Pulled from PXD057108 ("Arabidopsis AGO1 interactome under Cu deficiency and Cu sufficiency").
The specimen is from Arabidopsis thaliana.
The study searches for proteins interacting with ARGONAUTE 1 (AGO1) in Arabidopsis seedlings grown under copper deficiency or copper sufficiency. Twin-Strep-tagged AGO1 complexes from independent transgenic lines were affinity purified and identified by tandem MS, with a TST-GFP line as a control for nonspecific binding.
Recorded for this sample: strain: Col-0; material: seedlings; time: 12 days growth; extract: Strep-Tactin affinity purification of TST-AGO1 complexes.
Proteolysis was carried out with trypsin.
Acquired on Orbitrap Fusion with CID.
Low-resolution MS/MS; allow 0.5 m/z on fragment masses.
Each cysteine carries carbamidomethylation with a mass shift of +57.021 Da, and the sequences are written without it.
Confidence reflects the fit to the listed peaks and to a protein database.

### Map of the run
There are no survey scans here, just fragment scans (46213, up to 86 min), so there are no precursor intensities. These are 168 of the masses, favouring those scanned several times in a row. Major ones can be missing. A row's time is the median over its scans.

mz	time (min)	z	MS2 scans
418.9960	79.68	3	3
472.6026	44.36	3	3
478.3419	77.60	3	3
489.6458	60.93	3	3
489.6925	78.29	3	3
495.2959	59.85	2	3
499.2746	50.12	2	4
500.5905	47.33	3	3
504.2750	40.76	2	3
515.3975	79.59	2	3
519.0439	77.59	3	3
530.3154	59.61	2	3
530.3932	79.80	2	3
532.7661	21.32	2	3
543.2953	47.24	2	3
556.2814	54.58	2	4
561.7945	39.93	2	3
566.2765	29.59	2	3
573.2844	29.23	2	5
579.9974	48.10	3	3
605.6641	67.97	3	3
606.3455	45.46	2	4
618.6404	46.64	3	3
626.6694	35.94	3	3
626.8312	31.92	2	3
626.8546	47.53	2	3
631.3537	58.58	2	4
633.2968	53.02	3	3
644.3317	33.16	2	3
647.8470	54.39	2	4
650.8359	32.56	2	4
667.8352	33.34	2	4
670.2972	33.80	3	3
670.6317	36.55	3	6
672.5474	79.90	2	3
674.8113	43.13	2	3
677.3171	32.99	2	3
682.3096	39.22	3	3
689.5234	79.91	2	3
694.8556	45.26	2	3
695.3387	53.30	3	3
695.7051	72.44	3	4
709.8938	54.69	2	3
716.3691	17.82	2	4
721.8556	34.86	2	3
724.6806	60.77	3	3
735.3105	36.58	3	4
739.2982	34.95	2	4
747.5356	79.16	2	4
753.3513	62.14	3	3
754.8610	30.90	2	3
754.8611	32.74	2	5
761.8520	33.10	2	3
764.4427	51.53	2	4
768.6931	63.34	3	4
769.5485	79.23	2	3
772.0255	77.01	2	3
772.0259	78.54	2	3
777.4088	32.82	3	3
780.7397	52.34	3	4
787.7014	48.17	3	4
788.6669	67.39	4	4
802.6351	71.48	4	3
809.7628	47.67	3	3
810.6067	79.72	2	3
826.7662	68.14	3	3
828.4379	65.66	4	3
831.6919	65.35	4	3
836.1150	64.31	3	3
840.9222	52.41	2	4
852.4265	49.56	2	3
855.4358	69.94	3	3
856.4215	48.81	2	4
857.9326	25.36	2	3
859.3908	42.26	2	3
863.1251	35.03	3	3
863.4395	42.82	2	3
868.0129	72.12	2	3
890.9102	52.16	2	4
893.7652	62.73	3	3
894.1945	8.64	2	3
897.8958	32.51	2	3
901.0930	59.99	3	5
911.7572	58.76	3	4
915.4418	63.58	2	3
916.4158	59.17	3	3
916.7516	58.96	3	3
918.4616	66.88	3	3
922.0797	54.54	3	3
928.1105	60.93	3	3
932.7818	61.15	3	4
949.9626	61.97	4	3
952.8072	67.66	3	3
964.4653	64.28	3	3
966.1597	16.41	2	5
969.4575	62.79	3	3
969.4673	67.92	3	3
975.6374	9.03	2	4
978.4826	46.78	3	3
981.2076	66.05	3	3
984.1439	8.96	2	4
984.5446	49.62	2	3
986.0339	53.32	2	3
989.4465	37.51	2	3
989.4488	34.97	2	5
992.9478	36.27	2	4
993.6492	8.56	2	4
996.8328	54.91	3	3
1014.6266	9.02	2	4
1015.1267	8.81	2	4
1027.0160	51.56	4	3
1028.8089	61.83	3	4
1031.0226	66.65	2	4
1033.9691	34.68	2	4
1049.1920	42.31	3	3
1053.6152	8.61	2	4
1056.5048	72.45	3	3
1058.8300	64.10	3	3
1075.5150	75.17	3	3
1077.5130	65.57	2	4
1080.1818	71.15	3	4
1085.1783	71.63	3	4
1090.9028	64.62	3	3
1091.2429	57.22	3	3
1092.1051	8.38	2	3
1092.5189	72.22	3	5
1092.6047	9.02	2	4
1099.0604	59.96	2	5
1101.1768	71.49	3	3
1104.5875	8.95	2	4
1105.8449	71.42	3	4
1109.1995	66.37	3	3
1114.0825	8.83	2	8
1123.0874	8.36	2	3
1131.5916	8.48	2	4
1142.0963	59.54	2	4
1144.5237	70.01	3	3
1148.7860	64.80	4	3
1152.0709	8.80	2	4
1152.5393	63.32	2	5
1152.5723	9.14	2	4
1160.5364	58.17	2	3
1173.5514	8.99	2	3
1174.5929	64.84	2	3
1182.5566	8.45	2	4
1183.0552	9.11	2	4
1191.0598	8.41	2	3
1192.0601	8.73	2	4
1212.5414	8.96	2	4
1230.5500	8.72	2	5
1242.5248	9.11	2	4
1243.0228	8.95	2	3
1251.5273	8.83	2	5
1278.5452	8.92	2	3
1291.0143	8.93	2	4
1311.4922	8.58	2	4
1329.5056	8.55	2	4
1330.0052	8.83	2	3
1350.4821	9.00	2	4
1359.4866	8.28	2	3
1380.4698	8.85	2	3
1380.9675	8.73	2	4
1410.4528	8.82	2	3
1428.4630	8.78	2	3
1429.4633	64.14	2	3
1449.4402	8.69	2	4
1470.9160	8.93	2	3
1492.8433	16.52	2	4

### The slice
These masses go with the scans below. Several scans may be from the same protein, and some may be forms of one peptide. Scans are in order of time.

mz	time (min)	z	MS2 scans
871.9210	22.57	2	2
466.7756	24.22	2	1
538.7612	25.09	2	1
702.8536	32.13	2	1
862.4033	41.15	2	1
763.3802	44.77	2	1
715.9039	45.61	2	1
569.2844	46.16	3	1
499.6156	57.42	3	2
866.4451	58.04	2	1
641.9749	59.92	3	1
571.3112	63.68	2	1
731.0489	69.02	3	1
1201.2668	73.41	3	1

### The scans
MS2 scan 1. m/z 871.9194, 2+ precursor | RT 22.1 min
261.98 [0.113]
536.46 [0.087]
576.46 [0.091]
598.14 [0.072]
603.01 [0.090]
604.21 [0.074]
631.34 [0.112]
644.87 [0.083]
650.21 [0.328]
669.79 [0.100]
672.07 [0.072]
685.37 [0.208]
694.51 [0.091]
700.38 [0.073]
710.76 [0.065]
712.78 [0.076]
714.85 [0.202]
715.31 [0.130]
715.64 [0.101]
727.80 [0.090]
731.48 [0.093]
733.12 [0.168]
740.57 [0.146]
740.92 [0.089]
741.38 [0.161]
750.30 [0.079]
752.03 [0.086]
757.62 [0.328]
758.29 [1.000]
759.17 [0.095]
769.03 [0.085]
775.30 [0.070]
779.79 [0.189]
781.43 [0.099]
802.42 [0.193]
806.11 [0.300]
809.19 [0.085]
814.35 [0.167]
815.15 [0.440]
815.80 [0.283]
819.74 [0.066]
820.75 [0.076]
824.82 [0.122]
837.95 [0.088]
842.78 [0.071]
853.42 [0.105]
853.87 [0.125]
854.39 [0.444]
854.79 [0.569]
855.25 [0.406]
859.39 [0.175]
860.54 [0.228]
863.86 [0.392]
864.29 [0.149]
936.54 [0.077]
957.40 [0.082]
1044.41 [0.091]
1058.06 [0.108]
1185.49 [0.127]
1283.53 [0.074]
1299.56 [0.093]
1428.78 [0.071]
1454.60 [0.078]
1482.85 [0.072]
Peak assignments:
ion	m/z
y6	631.34
y9	957.40
y10^2+	536.46
y11	1185.49
y12	1299.56
y12^2+	650.21
y15^2+	815.15
b6	672.07
b14^2+	750.30
y15-H2O^2+	806.11
b14-NH3	1482.85
a7	758.29
y13^2+ or b13^2+	714.85
precursor-NH3^2+	863.86
Proposed peptide: NAEENNNKVVNSDAPK
Probability correct: 99%

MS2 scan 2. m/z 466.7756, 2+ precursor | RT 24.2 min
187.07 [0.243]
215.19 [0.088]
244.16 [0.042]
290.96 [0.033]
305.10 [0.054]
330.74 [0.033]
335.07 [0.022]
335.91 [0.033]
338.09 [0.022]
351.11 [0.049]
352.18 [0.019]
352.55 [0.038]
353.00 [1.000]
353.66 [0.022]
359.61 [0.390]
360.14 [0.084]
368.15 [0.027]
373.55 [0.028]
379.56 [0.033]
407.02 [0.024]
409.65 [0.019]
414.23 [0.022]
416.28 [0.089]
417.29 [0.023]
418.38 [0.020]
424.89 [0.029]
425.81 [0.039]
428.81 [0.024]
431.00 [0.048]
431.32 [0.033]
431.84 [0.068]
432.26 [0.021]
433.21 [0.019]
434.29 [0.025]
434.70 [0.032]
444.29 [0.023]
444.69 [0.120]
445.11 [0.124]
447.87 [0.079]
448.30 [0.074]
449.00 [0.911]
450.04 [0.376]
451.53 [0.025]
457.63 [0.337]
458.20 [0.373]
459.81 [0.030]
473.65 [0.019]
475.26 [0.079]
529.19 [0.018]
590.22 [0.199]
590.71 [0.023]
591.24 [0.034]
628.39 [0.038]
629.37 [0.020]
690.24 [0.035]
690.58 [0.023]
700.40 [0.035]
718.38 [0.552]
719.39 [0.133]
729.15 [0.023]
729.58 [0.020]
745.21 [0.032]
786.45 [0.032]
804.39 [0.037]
Peak assignments:
ion	m/z
y3	305.10
y5	475.26
y6	590.22
y7	718.38
y7^2+	359.61
y8^2+	416.28
b2	215.19
b6	628.39
b8	786.45
y7-H2O	700.40
a2 or y2-NH3	187.07
precursor-H2O^2+	457.63
b6 iso1	629.37
y7 iso1	719.39
Proposed peptide: TLKDGITGK
Probability correct: 99%

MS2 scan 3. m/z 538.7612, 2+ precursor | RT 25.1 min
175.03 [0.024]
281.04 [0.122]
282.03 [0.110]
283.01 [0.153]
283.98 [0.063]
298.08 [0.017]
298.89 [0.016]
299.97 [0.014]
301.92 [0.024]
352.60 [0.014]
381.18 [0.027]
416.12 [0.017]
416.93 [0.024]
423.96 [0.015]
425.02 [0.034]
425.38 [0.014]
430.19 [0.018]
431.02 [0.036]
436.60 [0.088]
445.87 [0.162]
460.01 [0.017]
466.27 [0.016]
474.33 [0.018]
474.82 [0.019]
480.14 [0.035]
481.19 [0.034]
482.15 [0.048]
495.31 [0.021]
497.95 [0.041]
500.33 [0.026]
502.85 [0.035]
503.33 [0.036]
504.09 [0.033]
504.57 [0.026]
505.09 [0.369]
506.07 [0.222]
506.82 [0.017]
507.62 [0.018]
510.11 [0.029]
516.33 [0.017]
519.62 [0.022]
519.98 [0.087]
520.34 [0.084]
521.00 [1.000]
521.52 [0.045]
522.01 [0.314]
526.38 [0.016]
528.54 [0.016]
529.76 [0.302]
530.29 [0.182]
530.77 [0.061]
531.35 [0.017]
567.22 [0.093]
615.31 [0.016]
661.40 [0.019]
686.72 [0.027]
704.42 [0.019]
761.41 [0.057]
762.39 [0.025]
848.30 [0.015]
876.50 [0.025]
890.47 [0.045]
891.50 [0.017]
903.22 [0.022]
Peak assignments:
ion	m/z
y1	175.03
y4	480.14
y5	567.22
y7	761.41
y7^2+	381.18
y8	890.47
y8^2+	445.87
y9^2+	495.31
b5	510.11
y8-H2O^2+	436.60
precursor-H2O^2+	529.76
y7 iso1	762.39
y8 iso1	891.50
Proposed peptide: SVEGHSFTGR
Probability correct: 99%

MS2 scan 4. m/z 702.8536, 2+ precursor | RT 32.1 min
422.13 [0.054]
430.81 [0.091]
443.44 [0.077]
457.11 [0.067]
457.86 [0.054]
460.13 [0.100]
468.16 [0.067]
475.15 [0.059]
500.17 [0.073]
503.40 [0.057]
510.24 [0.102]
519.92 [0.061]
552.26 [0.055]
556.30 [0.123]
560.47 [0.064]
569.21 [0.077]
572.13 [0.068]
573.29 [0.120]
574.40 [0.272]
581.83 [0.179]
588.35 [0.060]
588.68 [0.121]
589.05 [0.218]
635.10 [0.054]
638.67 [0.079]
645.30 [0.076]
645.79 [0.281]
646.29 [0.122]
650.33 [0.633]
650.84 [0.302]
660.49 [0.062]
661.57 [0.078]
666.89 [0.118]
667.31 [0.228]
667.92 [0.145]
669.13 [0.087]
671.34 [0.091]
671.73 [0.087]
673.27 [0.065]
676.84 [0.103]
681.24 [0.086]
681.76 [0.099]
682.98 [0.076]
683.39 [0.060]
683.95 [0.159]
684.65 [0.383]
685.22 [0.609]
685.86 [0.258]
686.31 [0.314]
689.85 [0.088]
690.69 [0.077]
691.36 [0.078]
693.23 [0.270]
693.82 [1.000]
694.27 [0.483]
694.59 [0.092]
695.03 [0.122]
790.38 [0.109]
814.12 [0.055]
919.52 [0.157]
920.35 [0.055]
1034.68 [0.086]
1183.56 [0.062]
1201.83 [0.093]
Peak assignments:
ion	m/z
y5	574.40
y7	790.38
y8	919.52
y9	1034.68
y10^2+	581.83
y5-H2O	556.30
y6-H2O	671.34
b4-H2O	468.16
b10-H2O	1183.56
precursor-H2O^2+	693.82
y8 iso1	920.35
Proposed peptide: EIQDETDRITGK
Probability correct: 99%

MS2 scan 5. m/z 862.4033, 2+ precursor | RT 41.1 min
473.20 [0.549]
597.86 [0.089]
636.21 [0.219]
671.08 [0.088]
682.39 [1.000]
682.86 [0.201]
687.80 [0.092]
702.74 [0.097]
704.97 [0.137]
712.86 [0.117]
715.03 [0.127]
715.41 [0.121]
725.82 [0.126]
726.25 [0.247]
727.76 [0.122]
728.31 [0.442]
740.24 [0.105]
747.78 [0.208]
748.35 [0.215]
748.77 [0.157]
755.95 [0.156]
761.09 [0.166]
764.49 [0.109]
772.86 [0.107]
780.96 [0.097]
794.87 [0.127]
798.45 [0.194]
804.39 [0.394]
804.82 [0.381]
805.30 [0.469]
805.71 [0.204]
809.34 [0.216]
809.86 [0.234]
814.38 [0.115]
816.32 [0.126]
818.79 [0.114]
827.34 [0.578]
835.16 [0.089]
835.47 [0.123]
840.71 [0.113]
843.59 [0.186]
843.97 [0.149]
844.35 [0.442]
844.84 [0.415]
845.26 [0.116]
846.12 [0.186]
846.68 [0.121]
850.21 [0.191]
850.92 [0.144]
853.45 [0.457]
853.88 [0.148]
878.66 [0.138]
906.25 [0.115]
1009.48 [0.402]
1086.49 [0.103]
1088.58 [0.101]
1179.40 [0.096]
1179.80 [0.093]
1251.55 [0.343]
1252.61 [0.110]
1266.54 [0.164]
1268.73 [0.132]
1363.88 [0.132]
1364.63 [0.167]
Peak assignments:
ion	m/z
y4	473.20
y5	636.21
y6	764.49
y8	1009.48
y10	1179.40
y11	1266.54
y12^2+	682.39
y13^2+	725.82
y15^2+	818.79
b8	715.41
b9	846.12
b11	1088.58
b12	1251.55
precursor-H2O^2+	853.45
b12 iso1	1252.61
Proposed peptide: SGESPSGLMNQYPTQK
Probability correct: 99%

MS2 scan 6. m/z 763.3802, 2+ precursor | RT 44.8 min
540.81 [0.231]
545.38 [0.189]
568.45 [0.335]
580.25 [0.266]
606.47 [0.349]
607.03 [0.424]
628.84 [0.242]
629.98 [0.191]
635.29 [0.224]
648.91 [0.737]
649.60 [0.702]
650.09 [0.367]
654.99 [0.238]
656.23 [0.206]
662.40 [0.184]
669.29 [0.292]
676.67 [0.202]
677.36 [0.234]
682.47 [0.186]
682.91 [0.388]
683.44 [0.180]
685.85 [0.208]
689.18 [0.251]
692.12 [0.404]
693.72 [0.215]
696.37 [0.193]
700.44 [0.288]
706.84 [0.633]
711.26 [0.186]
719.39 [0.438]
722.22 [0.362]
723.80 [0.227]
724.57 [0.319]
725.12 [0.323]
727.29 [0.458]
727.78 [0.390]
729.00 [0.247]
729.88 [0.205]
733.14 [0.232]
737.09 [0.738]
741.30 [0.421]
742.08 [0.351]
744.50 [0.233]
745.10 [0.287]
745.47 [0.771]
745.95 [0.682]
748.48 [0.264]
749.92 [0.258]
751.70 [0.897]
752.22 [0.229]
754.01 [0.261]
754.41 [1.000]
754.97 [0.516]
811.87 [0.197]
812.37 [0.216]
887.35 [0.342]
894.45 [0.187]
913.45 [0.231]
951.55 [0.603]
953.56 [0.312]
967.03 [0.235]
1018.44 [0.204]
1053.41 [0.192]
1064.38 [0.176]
Peak assignments:
ion	m/z
y4	580.25
y7	951.55
y8	1064.38
y9^2+	568.45
precursor-H2O^2+	754.41
Proposed peptide: STSDALEELRNYK
Probability correct: 99%

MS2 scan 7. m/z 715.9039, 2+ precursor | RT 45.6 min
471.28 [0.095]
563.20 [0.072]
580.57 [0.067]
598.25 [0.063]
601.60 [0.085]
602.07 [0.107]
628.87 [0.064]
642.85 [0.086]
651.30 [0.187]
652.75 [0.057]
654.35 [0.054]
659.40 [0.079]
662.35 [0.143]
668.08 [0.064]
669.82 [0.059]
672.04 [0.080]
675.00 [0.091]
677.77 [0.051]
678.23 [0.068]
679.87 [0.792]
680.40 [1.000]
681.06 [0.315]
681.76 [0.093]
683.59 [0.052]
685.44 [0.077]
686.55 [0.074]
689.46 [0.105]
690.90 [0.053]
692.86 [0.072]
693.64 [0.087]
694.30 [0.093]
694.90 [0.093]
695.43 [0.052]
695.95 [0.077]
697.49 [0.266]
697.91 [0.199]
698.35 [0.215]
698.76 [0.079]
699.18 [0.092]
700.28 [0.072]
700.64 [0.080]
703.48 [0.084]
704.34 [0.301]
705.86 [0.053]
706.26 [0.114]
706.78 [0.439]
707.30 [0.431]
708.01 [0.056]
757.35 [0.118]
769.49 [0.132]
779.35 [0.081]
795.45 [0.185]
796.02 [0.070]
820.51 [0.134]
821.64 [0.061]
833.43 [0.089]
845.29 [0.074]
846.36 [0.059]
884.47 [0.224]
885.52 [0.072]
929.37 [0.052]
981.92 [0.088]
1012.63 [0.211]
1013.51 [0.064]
Peak assignments:
ion	m/z
y7	769.49
y8	884.47
y9	1012.63
b6	662.35
b8	833.43
precursor-H2O^2+	706.78
y8 iso1	885.52
y9 iso1	1013.51
Proposed peptide: TGFLKDGNPIQLK
Probability correct: 99%

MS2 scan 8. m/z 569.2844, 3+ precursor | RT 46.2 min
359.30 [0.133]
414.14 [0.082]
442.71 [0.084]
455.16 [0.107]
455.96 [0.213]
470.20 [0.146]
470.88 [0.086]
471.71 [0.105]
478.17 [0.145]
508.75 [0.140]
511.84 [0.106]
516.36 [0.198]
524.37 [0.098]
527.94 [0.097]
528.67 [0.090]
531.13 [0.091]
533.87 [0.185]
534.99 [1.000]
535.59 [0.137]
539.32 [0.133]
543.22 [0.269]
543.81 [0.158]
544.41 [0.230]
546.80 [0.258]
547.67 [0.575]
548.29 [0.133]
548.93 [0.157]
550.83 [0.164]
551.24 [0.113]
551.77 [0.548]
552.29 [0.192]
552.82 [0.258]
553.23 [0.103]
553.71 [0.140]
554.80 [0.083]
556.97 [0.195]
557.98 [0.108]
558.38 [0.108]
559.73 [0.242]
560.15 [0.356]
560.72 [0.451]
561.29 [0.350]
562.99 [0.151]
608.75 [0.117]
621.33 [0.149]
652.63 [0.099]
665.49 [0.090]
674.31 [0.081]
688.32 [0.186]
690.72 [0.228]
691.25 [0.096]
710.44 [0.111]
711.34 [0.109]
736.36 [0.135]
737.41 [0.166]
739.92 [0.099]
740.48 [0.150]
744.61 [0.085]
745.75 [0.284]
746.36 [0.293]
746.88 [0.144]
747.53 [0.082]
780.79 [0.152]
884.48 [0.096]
Peak assignments:
ion	m/z
y3	359.30
y5	621.33
y6	736.36
y9^2+	539.32
y12^2+	710.44
b10^2+	543.22
b11^2+	608.75
b12^2+	674.31
Proposed peptide: SQADINKNVDMMLAR
Probability correct: 80%

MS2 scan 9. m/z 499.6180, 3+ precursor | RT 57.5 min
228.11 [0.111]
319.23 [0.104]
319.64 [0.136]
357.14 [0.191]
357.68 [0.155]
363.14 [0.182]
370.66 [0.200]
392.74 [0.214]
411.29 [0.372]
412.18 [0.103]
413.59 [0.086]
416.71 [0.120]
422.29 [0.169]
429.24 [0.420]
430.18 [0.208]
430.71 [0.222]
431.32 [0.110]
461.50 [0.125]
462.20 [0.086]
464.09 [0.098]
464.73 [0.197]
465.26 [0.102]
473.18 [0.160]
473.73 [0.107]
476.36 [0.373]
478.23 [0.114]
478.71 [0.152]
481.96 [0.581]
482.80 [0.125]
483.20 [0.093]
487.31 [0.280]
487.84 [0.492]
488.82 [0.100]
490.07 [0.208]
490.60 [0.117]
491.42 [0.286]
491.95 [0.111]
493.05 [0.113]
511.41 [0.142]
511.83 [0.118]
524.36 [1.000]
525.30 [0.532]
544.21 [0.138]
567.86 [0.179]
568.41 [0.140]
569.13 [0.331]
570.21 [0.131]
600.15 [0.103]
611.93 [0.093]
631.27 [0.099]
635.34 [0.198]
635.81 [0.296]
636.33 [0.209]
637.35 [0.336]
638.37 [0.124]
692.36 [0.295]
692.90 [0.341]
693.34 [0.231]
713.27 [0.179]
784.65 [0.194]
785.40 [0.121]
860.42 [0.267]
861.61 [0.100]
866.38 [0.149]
Peak assignments:
ion	m/z
y3	411.29
y4	524.36
y5	637.35
y6	784.65
y6^2+	392.74
y10^2+	635.34
y11^2+	692.36
b2	228.11
b6^2+	357.14
b7	860.42
b7^2+	430.71
b8^2+	487.31
y3 iso1	412.18
y5 iso1	638.37
b7 iso1	861.61
Proposed peptide: LNKELDFILTYK
Probability correct: 99%

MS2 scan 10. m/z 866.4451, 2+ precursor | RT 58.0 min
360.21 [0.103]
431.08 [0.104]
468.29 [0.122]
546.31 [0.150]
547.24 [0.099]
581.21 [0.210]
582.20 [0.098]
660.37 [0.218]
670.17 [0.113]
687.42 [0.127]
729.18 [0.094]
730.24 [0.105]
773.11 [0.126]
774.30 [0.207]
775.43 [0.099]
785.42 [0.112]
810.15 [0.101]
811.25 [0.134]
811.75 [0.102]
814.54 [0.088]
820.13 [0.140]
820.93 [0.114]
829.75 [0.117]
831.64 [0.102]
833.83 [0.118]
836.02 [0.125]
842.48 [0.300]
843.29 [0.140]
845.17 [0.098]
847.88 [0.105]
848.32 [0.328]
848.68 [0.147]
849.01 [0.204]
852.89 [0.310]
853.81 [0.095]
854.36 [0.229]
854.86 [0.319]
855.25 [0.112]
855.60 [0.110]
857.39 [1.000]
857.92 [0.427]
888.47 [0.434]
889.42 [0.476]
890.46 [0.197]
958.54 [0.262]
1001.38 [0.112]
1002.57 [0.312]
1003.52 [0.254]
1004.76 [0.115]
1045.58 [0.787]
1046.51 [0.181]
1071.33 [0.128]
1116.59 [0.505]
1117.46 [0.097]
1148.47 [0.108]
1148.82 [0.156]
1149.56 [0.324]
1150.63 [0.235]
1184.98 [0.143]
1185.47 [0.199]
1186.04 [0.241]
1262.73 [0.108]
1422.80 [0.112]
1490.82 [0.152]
Peak assignments:
ion	m/z
y6	814.54
y8	958.54
y9	1045.58
y10	1116.59
y14	1490.82
b7	687.42
b8	774.30
b14	1422.80
precursor-H2O^2+	857.39
b8 iso1	775.43
y9 iso1	1046.51
y10 iso1	1117.46
Proposed peptide: QLSSSLASSGYDLIYK
Probability correct: 90%

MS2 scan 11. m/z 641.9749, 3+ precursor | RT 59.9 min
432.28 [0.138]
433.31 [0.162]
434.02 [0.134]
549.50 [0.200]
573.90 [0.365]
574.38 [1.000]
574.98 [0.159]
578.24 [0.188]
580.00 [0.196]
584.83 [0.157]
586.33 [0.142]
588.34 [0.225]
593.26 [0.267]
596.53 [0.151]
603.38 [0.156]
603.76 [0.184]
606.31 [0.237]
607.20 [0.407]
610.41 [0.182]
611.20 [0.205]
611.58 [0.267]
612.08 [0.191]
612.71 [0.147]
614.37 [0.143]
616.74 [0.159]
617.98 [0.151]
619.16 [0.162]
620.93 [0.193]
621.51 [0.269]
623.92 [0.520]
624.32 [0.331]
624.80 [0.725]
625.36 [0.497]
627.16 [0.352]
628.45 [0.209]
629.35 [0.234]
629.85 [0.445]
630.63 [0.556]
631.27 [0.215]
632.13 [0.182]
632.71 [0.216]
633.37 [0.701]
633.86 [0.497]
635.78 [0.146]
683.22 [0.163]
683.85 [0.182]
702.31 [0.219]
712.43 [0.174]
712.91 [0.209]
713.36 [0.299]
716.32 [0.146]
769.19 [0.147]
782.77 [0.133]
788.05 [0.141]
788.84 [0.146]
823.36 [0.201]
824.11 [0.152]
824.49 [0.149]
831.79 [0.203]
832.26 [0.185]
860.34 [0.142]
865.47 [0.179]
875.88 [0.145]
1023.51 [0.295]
Peak assignments:
ion	m/z
y6	702.31
y7	865.47
y9	1023.51
y11^2+	619.16
Proposed peptide: NFPEAENVSAYDGLELR
Probability correct: 90%

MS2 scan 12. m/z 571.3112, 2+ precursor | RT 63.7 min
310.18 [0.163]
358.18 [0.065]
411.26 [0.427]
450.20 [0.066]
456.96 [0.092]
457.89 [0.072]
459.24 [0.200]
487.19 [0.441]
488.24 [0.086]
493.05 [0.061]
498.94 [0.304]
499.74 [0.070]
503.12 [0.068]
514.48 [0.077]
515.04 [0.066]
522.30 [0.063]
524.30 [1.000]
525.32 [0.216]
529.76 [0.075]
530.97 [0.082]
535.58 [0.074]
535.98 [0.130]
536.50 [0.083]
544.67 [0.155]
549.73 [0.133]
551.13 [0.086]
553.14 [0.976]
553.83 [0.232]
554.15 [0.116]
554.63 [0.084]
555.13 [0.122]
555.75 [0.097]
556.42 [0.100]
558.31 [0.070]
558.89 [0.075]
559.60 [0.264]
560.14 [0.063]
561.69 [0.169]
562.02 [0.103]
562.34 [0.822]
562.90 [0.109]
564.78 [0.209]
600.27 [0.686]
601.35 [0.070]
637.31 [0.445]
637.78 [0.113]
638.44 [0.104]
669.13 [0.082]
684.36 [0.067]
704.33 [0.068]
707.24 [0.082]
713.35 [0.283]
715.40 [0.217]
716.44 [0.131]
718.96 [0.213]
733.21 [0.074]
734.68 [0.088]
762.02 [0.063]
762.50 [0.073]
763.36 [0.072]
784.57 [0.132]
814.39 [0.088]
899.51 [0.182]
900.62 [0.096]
Against scan 9, this peptide measures about 355.22 Da lighter. Shared peaks include that scan's y3, y4, y5 and y6.
Peak assignments:
ion	m/z
y2	310.18
y3	411.26
y4	524.30
y5	637.31
y6	784.57
y7	899.51
b3	358.18
b4-H2O	487.19
b5-H2O	600.27
b6-H2O	713.35
b7-H2O	814.39
precursor-H2O^2+	562.34
b4-H2O iso1	488.24
y4 iso1	525.32
y7 iso1	900.62
Proposed peptide: ELDFILTYK
Probability correct: 99%

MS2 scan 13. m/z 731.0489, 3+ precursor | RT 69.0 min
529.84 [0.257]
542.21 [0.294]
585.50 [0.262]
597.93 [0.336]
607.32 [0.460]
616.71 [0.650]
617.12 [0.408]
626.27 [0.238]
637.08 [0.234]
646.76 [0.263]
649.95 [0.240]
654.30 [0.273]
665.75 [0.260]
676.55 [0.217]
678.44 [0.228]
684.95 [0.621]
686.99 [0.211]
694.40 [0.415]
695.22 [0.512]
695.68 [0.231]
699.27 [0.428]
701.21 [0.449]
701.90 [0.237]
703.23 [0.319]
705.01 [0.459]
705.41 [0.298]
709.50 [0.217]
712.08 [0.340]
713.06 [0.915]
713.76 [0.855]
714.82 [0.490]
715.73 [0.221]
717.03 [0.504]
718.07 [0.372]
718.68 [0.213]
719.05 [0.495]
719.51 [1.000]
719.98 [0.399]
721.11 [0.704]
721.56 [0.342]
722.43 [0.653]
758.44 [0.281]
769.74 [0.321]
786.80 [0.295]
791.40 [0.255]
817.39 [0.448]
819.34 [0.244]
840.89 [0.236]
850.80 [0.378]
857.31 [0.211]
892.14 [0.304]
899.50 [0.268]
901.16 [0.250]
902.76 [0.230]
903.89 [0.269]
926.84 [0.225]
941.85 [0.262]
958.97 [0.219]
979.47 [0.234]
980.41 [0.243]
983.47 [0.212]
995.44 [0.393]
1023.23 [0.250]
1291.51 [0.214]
Peak assignments:
ion	m/z
y5	607.32
y8	979.47
y12^2+	676.55
y17^2+	902.76
y18^2+	958.97
b16^2+	857.31
b17^2+	901.16
b19^2+	1023.23
b6-H2O	626.27
Proposed peptide: CNLAGKPVVTATQMLESMIK
Probability correct: 90%

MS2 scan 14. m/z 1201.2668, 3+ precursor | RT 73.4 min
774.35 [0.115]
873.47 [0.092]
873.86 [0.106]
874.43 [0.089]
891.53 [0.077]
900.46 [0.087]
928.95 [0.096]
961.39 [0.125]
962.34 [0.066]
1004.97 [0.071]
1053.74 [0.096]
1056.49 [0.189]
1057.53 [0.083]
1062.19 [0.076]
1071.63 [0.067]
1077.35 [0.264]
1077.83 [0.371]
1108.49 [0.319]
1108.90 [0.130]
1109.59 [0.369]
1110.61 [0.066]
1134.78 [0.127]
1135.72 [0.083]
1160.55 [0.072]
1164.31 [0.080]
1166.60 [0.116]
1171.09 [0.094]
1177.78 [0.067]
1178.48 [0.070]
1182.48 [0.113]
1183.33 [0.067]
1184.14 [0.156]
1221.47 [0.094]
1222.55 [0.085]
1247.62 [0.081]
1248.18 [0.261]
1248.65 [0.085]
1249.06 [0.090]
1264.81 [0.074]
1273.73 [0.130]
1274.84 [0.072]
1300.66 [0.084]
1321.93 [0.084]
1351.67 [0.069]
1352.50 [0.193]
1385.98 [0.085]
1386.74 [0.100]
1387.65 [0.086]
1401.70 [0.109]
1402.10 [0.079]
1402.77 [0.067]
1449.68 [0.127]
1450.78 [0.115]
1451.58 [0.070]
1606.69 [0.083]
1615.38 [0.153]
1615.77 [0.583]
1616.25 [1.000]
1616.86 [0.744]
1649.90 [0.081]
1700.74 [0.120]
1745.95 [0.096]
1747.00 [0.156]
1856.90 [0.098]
Peak assignments:
ion	m/z
y9	961.39
y10	1108.49
y11	1221.47
y13	1449.68
y17	1745.95
y17^2+	873.86
y21^2+	1109.59
y24^2+	1273.73
y25^2+	1351.67
y30^2+	1615.77
y32^2+	1700.74
b9	900.46
b10	1056.49
b17	1856.90
b22^2+	1134.78
b24^2+	1247.62
b26^2+	1385.98
y24-H2O^2+	1264.81
b17^2+ or y18-H2O^2+	928.95
b21^2+ or y30^3+	1077.35
y9 iso1	962.34
b10 iso1	1057.53
y11 iso1	1222.55
y13 iso1	1450.78
Proposed peptide: DSGIPFAIVRPCALTEEPAGADLIFEQGDNITGK
Probability correct: 90%

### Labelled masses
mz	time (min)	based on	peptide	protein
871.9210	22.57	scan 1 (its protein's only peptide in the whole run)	NAEENNNKVVNSDAPK	PPI1 (rests on one peptide)
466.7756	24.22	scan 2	TLKDGITGK	NAD(P)-binding Rossmann-fold superfamily protein (F4JRN8)
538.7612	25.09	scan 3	SVEGHSFTGR	ATG13A
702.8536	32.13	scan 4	EIQDETDRITGK	DRP1E
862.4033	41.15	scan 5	SGESPSGLMNQYPTQK	ATG13A
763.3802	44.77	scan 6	STSDALEELRNYK	ATG13A
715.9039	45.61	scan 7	TGFLKDGNPIQLK	MAH20.13
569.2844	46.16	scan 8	SQADINKNVDMMLAR (uncertain)	DRP1E, if the peptide is right
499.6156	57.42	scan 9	LNKELDFILTYK	NAD(P)-binding Rossmann-fold superfamily protein (F4JRN8)
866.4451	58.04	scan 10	QLSSSLASSGYDLIYK	ATG13A
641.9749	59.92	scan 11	NFPEAENVSAYDGLELR	NAD(P)-binding Rossmann-fold superfamily protein (F4JRN8)
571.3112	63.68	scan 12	ELDFILTYK	NAD(P)-binding Rossmann-fold superfamily protein (F4JRN8)
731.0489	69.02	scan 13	CNLAGKPVVTATQMLESMIK	MAH20.13
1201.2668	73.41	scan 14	DSGIPFAIVRPCALTEEPAGADLIFEQGDNITGK	NAD(P)-binding Rossmann-fold superfamily protein (F4JRN8)

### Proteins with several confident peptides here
- Scans 2, 9, 11, 12 and 14: 5 peptides of NAD(P)-binding Rossmann-fold superfamily protein (At4g18810, F4JRN8). These scans cover residues 319-335, 470-481, 490-523 and 578-586 of its 627 residues.
- Scans 3, 5, 6 and 10: 4 peptides of Autophagy-related protein 13a (ATG13A, Q9SCK0). These scans cover residues 170-185, 263-272, 422-437 and 571-583 of its 603 residues.
- Scans 7 and 13: 2 peptides of Pyruvate kinase (MAH20.13, Q9FNN1). These scans cover residues 92-104 and 287-306 of its 510 residues.